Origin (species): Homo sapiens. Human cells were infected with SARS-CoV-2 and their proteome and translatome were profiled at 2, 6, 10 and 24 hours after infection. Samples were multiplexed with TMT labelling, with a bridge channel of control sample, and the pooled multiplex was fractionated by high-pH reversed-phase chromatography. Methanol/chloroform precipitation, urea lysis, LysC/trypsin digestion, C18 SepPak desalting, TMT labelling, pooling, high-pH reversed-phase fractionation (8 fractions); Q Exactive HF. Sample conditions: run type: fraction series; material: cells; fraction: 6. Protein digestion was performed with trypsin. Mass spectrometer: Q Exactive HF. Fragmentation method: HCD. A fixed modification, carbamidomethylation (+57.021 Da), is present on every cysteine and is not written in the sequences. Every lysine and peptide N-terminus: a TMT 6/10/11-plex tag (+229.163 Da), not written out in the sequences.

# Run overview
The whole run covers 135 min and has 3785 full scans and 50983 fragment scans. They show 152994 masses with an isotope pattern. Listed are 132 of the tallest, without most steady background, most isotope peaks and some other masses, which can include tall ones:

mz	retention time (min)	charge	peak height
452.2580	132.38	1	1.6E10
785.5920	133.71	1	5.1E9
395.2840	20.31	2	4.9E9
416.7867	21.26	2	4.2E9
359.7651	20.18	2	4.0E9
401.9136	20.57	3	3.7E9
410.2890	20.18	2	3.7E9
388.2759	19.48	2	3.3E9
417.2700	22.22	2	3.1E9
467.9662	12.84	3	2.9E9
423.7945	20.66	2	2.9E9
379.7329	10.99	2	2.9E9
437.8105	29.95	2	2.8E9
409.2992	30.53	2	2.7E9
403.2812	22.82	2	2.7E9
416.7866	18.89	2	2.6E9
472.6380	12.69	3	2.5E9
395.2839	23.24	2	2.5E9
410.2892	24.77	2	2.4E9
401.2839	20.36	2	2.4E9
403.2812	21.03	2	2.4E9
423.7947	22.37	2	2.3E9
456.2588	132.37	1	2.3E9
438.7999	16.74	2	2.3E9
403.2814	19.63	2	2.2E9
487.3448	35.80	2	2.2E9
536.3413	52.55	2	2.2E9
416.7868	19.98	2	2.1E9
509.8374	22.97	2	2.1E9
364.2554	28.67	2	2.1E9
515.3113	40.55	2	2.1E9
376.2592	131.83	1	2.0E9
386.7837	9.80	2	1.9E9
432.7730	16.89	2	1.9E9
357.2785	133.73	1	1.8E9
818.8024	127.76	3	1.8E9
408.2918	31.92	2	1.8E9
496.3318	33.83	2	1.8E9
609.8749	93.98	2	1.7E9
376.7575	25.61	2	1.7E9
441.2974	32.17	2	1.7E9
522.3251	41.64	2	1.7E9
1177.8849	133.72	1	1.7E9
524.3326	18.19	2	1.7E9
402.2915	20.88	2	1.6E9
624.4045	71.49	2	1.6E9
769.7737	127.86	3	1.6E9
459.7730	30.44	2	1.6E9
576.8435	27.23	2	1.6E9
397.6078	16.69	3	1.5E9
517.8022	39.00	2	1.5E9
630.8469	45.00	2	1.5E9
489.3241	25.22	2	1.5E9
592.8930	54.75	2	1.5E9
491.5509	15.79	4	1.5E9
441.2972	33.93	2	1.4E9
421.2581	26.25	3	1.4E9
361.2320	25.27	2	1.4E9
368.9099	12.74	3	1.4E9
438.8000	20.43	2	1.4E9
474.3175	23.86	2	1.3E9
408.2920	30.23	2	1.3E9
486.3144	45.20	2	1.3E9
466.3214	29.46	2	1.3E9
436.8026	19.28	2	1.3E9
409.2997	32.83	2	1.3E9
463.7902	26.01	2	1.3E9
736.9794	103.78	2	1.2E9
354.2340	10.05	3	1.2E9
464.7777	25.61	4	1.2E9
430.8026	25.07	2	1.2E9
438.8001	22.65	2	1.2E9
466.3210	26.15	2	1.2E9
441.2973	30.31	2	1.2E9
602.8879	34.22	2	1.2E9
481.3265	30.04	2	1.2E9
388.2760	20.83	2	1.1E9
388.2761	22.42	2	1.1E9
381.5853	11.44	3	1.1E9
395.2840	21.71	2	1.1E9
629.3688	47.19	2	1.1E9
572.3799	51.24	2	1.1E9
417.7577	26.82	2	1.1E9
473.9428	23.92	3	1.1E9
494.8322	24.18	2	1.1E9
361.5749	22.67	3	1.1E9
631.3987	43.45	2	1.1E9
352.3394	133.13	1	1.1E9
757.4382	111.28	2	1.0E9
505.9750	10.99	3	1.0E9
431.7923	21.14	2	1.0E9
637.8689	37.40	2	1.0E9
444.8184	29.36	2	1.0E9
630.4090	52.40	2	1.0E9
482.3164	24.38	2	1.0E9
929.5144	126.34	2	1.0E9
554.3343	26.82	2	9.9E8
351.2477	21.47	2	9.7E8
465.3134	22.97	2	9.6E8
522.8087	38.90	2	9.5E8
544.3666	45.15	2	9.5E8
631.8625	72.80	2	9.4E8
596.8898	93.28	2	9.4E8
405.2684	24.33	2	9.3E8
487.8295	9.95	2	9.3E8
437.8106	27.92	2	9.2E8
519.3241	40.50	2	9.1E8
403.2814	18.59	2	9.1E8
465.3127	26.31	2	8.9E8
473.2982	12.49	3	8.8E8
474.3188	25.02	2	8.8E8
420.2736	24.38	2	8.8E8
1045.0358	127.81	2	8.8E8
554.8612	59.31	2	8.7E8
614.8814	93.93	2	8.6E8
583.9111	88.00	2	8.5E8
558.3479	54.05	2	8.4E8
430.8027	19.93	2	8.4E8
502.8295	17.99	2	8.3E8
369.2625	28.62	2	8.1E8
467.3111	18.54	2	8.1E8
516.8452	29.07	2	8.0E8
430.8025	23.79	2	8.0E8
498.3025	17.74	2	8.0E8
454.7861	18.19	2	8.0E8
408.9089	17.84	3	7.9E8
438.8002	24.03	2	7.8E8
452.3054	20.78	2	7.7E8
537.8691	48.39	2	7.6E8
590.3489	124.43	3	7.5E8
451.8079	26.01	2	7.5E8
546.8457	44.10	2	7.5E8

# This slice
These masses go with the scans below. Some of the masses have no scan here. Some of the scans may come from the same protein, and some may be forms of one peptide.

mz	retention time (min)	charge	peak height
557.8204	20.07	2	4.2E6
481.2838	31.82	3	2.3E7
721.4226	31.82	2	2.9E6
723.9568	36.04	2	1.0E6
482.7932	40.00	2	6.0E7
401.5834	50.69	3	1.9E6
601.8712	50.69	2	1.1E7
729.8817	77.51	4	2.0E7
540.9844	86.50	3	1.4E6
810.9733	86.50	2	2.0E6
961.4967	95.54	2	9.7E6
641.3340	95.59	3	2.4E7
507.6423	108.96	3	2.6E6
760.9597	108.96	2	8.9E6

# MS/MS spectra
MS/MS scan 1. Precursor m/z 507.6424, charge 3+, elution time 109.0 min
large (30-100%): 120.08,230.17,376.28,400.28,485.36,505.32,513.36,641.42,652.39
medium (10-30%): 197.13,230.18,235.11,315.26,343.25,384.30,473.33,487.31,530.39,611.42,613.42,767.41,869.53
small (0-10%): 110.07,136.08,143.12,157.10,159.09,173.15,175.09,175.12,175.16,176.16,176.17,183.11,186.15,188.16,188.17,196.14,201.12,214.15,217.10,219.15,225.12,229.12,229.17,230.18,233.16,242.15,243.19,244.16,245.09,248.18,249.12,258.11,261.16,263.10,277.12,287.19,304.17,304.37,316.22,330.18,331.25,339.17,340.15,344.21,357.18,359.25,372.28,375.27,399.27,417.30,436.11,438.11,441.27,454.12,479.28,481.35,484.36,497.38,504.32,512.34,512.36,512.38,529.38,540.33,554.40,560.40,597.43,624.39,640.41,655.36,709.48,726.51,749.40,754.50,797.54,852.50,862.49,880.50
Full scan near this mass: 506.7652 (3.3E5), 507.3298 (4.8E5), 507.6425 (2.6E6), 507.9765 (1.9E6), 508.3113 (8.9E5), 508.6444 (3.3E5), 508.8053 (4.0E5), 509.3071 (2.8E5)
Peaks accounted for: 376.28 = y1 +K, 505.32 = y2 +E, 652.39 = y3 +F, 767.41 = y4 +D, 880.50 = y5 +L, 343.25 = b1 +L, 400.28 = b2 +G, 513.36 = b3 +I, 641.42 = b4 +Q, 754.50 = b5 +L, 869.53 = b6 +D, 359.25 = y1-NH3, 487.31 = y2-H2O, 244.16 = y2-H2O²⁺, 749.40 = y4-H2O, 862.49 = y5-H2O, 624.39 = b4-NH3, 852.50 = b6-NH3, 315.26 = a1, 372.28 = a2, 485.36 = a3, 613.42 = a4, 726.51 = a5, 201.12 = int LD-CO, 214.15 = int IQ-CO, 229.12 = int LD, 235.11 = int DF-CO, 242.15 = int IQ, 249.12 = int FE-CO, 263.10 = int DF, 277.12 = int FE, 357.18 = int QLD, 120.08 = imm F, 230.17 = intact tag
Match: LGIQLDFEK
ID confidence: 99%
Alternatives: none close

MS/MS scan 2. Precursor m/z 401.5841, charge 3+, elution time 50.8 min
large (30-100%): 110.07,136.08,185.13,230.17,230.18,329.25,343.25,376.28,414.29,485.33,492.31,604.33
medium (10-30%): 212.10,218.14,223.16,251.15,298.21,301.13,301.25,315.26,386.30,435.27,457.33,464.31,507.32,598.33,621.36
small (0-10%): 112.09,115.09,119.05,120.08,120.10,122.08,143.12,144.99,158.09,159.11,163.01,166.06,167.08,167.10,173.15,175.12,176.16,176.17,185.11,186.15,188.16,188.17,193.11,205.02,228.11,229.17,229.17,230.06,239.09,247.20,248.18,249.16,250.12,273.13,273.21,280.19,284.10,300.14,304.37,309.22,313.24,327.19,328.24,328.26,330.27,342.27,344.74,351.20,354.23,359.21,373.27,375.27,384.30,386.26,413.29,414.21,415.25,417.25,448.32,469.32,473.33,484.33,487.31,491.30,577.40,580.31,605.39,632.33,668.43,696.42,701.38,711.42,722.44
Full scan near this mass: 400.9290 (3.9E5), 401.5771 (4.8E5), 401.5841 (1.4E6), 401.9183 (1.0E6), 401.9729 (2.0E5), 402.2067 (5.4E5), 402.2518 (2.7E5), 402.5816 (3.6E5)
Peaks accounted for: 376.28 = y1 +K, 507.32 = y2 +M, 621.36 = y3 +N, 343.25 = b1 +I, 414.29 = b2 +A, 485.33 = b3 +A, 696.42 = b5 +PN, 604.33 = y3-NH3, 701.38 = y4-NH3, 351.20 = y4-NH3²⁺, 315.26 = a1, 386.30 = a2, 457.33 = a3, 668.43 = a5, 230.17 = intact tag
Match: IAAPNMK
ID confidence: 98%
Alternatives: none close

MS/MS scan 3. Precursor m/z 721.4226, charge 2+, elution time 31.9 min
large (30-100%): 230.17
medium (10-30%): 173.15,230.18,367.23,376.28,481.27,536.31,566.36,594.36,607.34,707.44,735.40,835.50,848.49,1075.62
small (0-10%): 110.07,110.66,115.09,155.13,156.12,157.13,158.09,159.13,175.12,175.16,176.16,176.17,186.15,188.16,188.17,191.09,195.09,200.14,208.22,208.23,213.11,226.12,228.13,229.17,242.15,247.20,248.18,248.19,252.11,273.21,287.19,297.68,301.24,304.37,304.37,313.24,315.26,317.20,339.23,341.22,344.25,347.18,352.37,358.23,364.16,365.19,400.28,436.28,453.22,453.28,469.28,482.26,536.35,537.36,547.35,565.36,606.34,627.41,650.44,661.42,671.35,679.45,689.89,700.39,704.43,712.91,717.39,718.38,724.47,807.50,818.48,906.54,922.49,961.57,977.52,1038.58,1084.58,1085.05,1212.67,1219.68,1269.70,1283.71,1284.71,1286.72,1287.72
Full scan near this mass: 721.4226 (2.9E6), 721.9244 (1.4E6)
Peaks accounted for: 376.28 = y1 +K, 536.31 = y2 +C, 607.34 = y3 +A, 735.40 = y4 +Q, 848.49 = y5 +L, 961.57 = y6 +L, 1075.62 = y7 +N, 367.23 = b1 +H, 481.27 = b2 +N, 594.36 = b3 +L, 707.44 = b4 +L, 835.50 = b5 +Q, 906.54 = b6 +A, 717.39 = y4-H2O, 718.38 = y4-NH3, 818.48 = b5-NH3, 339.23 = a1, 453.28 = a2, 566.36 = a3, 679.45 = a4, 807.50 = a5, 712.91 = precursor-NH3²⁺, 200.14 = int NL-CO, 228.13 = int NL, 242.15 = int LQ, 341.22 = int NLL, 469.28 = int NLLQ, 110.07 = imm H, 230.17 = intact tag
Match: HNLLQACK
ID confidence: 99%
Alternatives: none close

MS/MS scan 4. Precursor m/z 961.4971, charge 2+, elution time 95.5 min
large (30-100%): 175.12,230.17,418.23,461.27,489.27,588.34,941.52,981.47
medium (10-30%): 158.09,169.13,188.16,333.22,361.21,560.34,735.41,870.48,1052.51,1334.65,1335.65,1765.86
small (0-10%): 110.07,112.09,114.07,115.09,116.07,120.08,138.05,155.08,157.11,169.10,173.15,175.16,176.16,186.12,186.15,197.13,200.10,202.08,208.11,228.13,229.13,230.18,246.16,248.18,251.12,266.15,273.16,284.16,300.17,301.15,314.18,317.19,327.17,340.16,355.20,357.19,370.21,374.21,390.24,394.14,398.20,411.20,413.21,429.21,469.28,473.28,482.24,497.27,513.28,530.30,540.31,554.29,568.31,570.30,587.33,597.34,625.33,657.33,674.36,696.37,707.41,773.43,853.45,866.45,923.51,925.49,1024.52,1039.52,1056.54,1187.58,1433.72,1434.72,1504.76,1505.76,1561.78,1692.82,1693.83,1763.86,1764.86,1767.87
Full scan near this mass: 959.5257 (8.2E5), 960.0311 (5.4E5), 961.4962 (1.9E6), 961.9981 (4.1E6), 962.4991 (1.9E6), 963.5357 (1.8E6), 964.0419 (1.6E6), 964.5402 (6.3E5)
Peaks accounted for: 175.12 = y1 +R, 246.16 = y2 +A, 317.19 = y3 +A, 374.21 = y4 +G, 473.28 = y5 +V, 530.30 = y6 +G, 587.33 = y7 +G, 674.36 = y8 +S, 773.43 = y9 +V, 870.48 = y10 +P, 941.52 = y11 +A, 1056.54 = y12 +D, 1187.58 = y13 +M, 1334.65 = y14 +F, 1433.72 = y15 +V, 1504.76 = y16 +A, 1561.78 = y17 +G, 361.21 = b1 +M, 418.23 = b2 +G, 489.27 = b3 +A, 588.34 = b4 +V, 735.41 = b5 +F, 866.45 = b6 +M, 981.47 = b7 +D, 1052.51 = b8 +A, 1335.65 = b11 +PVS, 157.11 = y1-H2O, 158.09 = y1-NH3, 229.13 = y2-NH3, 300.17 = y3-NH3, 357.19 = y4-NH3, 513.28 = y6-NH3, 570.30 = y7-NH3, 657.33 = y8-NH3, 853.45 = y10-NH3, 923.51 = y11-H2O, 1039.52 = y12-NH3, 333.22 = a1, 390.24 = a2, 461.27 = a3, 560.34 = a4, 707.41 = a5, 1024.52 = a8, 169.10 = int AP, 169.13 = int PV-CO, 197.13 = int PV, 200.10 = int GAA, 202.08 = int SGG, 228.13 = int GAV, 266.15 = int PVS-H2O, 284.16 = int PVS, 301.15 = int VSGG, 355.20 = int APVS, 394.14 = int FMD, 398.20 = int PVSGG, 497.27 = int PVSGGV, 112.09 = imm R-NH3, 120.08 = imm F, 230.17 = intact tag, 1434.72 = y15 13C, 1505.76 = y16 13C
Match: MGAVFMDAPVSGGVGAAR
ID confidence: 99%
Alternatives: none close

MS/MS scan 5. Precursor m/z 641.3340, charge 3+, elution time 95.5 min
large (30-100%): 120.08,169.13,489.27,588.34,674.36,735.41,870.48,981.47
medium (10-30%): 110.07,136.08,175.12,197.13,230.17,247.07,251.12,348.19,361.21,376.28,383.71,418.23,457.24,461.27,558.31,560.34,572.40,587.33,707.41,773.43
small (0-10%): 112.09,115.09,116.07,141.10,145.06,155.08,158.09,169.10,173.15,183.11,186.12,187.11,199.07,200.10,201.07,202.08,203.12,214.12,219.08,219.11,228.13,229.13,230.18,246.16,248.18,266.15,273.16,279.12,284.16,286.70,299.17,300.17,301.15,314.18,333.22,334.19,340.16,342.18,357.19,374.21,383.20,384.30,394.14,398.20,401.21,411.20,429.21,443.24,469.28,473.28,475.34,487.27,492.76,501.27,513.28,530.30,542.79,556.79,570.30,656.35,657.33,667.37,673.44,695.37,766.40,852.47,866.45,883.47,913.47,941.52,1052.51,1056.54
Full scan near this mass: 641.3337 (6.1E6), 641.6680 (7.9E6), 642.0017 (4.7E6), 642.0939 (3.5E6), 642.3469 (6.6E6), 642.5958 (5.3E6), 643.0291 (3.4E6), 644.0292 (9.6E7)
The same neutral mass as scan 4, in a different charge state and at about the same time. Shared peaks include that scan's y5, y6, y7, y8, y9, y10, y11 and y12.
Peaks accounted for: 175.12 = y1 +R, 246.16 = y2 +A, 374.21 = y4 +GA, 473.28 = y5 +V, 530.30 = y6 +G, 587.33 = y7 +G, 674.36 = y8 +S, 773.43 = y9 +V, 870.48 = y10 +P, 941.52 = y11 +A, 1056.54 = y12 +D, 361.21 = b1 +M, 418.23 = b2 +G, 489.27 = b3 +A, 588.34 = b4 +V, 735.41 = b5 +F, 866.45 = b6 +M, 981.47 = b7 +D, 1052.51 = b8 +A, 158.09 = y1-NH3, 229.13 = y2-NH3, 300.17 = y3-NH3, 357.19 = y4-NH3, 513.28 = y6-NH3, 570.30 = y7-NH3, 656.35 = y8-H2O, 657.33 = y8-NH3, 852.47 = y10-H2O, 333.22 = a1, 461.27 = a3, 560.34 = a4, 707.41 = a5, 141.10 = int AP-CO, 145.06 = int SG, 169.10 = int AP, 169.13 = int PV-CO, 187.11 = int VS, 197.13 = int PV, 200.10 = int GAA, 202.08 = int SGG, 214.12 = int GGV, 219.08 = int MD-CO, 228.13 = int GAV, 247.07 = int MD, 251.12 = int FM-CO, 266.15 = int PVS-H2O, 279.12 = int FM, 284.16 = int PVS, 299.17 = int VGAA, 301.15 = int VSGG, 394.14 = int FMD, 398.20 = int PVSGG, 112.09 = imm R-NH3, 120.08 = imm F, 230.17 = intact tag
Match: MGAVFMDAPVSGGVGAAR
ID confidence: 99%
Alternatives: none close

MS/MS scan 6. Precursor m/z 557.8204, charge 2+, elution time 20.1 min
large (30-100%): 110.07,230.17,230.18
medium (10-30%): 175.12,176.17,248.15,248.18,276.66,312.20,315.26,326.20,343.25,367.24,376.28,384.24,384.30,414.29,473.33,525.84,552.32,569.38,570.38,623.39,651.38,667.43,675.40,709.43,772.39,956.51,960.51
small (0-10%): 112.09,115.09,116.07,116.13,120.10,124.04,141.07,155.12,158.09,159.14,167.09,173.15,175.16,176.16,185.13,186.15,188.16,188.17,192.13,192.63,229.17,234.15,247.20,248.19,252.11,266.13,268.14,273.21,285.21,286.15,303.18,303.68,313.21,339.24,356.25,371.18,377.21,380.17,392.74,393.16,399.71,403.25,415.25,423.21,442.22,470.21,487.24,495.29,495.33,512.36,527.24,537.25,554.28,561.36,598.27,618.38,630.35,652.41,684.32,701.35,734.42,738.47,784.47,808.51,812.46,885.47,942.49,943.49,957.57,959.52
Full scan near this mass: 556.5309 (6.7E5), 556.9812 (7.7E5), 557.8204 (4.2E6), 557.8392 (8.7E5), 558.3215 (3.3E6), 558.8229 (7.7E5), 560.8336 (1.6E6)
Peaks accounted for: 175.12 = y1 +R, 303.18 = y2 +Q, 554.28 = y5 +GGH, 701.35 = y6 +F, 772.39 = y7 +A, 343.25 = b1 +I, 414.29 = b2 +A, 561.36 = b3 +F, 618.38 = b4 +G, 675.40 = b5 +G, 812.46 = b6 +H, 158.09 = y1-NH3, 286.15 = y2-NH3, 423.21 = y3-NH3, 537.25 = y5-NH3, 684.32 = y6-NH3, 315.26 = a1, 784.47 = a6, 252.11 = int GGH, 380.17 = int GGHQ, 110.07 = imm H, 112.09 = imm R-NH3, 230.17 = intact tag
Match: IAFGGHQR
ID confidence: 99%
Alternatives: none close

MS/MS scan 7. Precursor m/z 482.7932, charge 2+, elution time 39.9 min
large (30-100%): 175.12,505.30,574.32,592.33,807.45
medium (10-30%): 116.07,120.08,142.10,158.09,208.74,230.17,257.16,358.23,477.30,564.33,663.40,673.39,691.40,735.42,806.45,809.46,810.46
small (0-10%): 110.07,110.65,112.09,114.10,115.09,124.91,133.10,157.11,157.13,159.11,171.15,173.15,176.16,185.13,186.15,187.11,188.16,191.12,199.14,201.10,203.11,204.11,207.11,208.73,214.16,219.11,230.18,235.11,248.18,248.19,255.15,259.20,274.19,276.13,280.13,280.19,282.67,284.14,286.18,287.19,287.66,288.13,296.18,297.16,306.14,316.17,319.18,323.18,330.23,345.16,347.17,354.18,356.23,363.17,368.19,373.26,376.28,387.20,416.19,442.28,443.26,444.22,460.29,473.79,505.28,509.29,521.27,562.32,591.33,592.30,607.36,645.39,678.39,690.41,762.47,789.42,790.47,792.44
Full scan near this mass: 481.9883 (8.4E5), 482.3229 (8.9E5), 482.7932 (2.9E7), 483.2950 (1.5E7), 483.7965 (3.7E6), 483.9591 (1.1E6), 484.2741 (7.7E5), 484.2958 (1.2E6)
Peaks accounted for: 175.12 = y1 +R, 274.19 = y2 +V, 373.26 = y3 +V, 460.29 = y4 +S, 607.36 = y5 +F, 678.39 = y6 +A, 287.19 = b1 +G, 358.23 = b2 +A, 505.30 = b3 +F, 592.33 = b4 +S, 691.40 = b5 +V, 790.47 = b6 +V, 157.11 = y1-H2O, 158.09 = y1-NH3, 257.16 = y2-NH3, 356.23 = y3-NH3, 442.28 = y4-H2O, 443.26 = y4-NH3, 574.32 = b4-H2O, 673.39 = b5-H2O, 259.20 = a1, 330.23 = a2, 477.30 = a3, 564.33 = a4, 663.40 = a5, 762.47 = a6, 473.79 = precursor-H2O²⁺, 159.11 = int SV-CO, 171.15 = int VV-CO, 187.11 = int SV, 191.12 = int AF-CO, 199.14 = int VV, 207.11 = int FS-CO, 219.11 = int AF, 235.11 = int FS, 286.18 = int SVV, 288.13 = int AFS-H2O, 306.14 = int AFS, 112.09 = imm R-NH3, 120.08 = imm F, 230.17 = intact tag
Match: GAFSVVR
ID confidence: 99%
Alternatives: none close

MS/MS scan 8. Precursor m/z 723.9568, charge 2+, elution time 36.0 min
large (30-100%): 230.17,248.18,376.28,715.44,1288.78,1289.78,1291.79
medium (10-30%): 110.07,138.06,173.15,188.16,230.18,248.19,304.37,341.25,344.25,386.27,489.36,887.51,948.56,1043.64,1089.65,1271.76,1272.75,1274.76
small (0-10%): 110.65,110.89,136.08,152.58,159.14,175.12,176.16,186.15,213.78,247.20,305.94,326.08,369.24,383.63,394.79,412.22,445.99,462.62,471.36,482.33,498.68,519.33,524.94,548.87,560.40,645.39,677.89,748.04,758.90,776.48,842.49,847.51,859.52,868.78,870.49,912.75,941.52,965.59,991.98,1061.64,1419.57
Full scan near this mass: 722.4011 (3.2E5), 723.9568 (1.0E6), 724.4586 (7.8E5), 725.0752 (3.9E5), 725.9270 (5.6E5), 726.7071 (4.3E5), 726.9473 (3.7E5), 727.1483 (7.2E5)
Peaks accounted for: 376.28 = y1 +K, 489.36 = y2 +L, 560.40 = y3 +A, 776.48 = y5 +SE, 847.51 = y6 +A, 948.56 = y7 +T, 1061.64 = y8 +I, 386.27 = b1 +R, 887.51 = b6, 482.33 = b2-NH3, 870.49 = b6-NH3, 941.52 = b7-NH3, 471.36 = a2, 859.52 = a6, 715.44 = precursor-NH3²⁺, 230.17 = intact tag
Match: RITASEALK
ID confidence: 99%
Alternatives: none close

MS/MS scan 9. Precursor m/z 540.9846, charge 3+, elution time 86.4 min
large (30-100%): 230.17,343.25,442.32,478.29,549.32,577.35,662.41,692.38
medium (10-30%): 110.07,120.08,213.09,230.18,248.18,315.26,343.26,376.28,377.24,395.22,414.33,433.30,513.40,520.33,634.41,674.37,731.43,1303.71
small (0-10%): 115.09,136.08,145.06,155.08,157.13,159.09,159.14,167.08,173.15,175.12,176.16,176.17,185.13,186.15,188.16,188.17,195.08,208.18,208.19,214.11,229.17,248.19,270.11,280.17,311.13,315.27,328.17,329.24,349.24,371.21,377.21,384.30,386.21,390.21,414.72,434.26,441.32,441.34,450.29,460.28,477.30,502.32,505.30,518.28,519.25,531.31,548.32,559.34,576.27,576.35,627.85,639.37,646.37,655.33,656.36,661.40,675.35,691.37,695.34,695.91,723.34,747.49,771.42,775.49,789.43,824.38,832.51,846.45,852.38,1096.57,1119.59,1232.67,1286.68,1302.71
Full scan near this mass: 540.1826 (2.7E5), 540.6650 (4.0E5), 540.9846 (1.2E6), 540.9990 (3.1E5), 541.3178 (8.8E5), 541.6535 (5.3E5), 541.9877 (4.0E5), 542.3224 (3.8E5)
Peaks accounted for: 376.28 = y1 +K, 433.30 = y2 +G, 520.33 = y3 +S, 577.35 = y4 +G, 692.38 = y5 +N[Deamidated], 789.43 = y6 +P, 395.22 = y6²⁺, 846.45 = y7 +G, 377.24 = b1 +F, 478.29 = b2 +T, 549.32 = b3 +A, 662.41 = b4 +I, 775.49 = b5 +I, 832.51 = b6 +G, 502.32 = y3-H2O, 559.34 = y4-H2O, 280.17 = y4-H2O²⁺, 674.37 = y5-H2O, 675.35 = y5-NH3, 771.42 = y6-H2O, 386.21 = y6-H2O²⁺, 414.72 = y7-H2O²⁺, 460.28 = b2-H2O, 531.31 = b3-H2O, 349.24 = a1, 450.29 = a2, 634.41 = a4, 747.49 = a5, 145.06 = int GS, 155.08 = int GP, 157.13 = int AI-CO, 185.13 = int AI, 213.09 = int PN[Deamidated], 270.11 = int GPN[Deamidated], 120.08 = imm F, 230.17 = intact tag
Match: FTAIIGPN[Deamidated]GSGK
ID confidence: 99%
Alternatives: none close

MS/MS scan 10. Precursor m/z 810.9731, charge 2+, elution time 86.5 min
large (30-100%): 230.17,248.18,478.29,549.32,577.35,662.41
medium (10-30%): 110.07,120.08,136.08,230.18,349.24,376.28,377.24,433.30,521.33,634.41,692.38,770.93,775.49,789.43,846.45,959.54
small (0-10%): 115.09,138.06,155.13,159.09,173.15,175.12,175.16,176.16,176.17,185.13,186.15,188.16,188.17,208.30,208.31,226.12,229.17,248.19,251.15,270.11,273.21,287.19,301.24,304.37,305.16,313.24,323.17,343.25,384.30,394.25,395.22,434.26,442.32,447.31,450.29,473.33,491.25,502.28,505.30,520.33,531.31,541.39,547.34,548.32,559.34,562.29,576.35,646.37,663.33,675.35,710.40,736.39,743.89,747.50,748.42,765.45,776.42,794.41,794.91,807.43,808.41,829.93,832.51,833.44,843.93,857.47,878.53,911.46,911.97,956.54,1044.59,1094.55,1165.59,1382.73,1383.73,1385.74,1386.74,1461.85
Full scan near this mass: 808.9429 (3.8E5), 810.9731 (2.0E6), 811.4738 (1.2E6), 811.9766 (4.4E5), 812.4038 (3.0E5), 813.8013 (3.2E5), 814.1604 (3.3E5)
The same neutral mass as scan 9, at another charge and at about the same time. The peaks in common include scan 9's y1, y2, y3, y4, y5, y6, y6²⁺ and y7.
Peaks accounted for: 376.28 = y1 +K, 433.30 = y2 +G, 520.33 = y3 +S, 577.35 = y4 +G, 692.38 = y5 +N[Deamidated], 789.43 = y6 +P, 395.22 = y6²⁺, 846.45 = y7 +G, 959.54 = y8 +I, 377.24 = b1 +F, 478.29 = b2 +T, 549.32 = b3 +A, 662.41 = b4 +I, 775.49 = b5 +I, 832.51 = b6 +G, 1044.59 = b8 +PN[Deamidated], 559.34 = y4-H2O, 675.35 = y5-NH3, 531.31 = b3-H2O, 349.24 = a1, 450.29 = a2, 521.33 = a3, 634.41 = a4, 747.50 = a5, 185.13 = int AI, 270.11 = int GPN[Deamidated], 120.08 = imm F, 230.17 = intact tag
Match: FTAIIGPN[Deamidated]GSGK
ID confidence: 99%
Alternatives: none close

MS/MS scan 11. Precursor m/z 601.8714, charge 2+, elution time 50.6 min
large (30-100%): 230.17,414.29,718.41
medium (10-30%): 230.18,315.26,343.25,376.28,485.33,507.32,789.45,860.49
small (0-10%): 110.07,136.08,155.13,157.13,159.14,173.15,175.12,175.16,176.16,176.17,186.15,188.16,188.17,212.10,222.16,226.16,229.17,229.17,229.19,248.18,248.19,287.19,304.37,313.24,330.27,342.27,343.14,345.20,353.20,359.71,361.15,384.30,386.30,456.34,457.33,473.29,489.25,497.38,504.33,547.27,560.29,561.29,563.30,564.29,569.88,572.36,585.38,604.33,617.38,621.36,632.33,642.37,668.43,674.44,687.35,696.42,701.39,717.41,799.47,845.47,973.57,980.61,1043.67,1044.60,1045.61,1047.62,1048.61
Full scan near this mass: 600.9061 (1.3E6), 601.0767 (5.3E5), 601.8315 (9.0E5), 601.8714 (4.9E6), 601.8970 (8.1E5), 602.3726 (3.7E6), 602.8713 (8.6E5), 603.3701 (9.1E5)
The same neutral mass as scan 2, at another charge and at about the same time. Shared peaks include that scan's b1, b2, b3, b5, y1, y2 and y3.
Peaks accounted for: 376.28 = y1 +K, 507.32 = y2 +M, 621.36 = y3 +N, 718.41 = y4 +P, 359.71 = y4²⁺, 789.45 = y5 +A, 860.49 = y6 +A, 343.25 = b1 +I, 414.29 = b2 +A, 485.33 = b3 +A, 696.42 = b5 +PN, 604.33 = y3-NH3, 701.39 = y4-NH3, 315.26 = a1, 386.30 = a2, 457.33 = a3, 668.43 = a5, 212.10 = int PN, 343.14 = int PNM, 230.17 = intact tag
Match: IAAPNMK
ID confidence: 99%
Alternatives: none close

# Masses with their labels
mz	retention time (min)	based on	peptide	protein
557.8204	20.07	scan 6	IAFGGHQR	SMC1A
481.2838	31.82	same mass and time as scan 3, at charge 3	HNLLQACK	SMC1A
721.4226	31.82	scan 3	HNLLQACK	SMC1A
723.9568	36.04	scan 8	RITASEALK	CAMK2D
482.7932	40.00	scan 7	GAFSVVR	CAMK2D (or a close relative)
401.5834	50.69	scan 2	IAAPNMK	SMC1A
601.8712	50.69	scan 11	IAAPNMK	SMC1A
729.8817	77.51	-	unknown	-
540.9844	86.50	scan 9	FTAIIGPN[Deamidated]GSGK	SMC1A
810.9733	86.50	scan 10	FTAIIGPN[Deamidated]GSGK	SMC1A
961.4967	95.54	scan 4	MGAVFMDAPVSGGVGAAR	HIBADH
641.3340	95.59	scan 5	MGAVFMDAPVSGGVGAAR	HIBADH
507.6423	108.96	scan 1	LGIQLDFEK	SMC1A
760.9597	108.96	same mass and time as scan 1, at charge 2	LGIQLDFEK	SMC1A

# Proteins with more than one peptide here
- Scans 1, 2, 3, 6, 9, 10 and 11: 5 peptides of Structural maintenance of chromosomes protein 1A (SMC1A, Q14683). These scans cover residues 27-38, 628-635, 817-825, 927-934 and 1020-1026 of its 1233 residues.
- Scans 7 and 8: 2 peptides of Calcium/calmodulin-dependent protein kinase type II subunit delta (CAMK2D, Q13557). These scans cover residues 23-29 and 260-268 of its 499 residues. 1 of the peptides could also come from a close relative.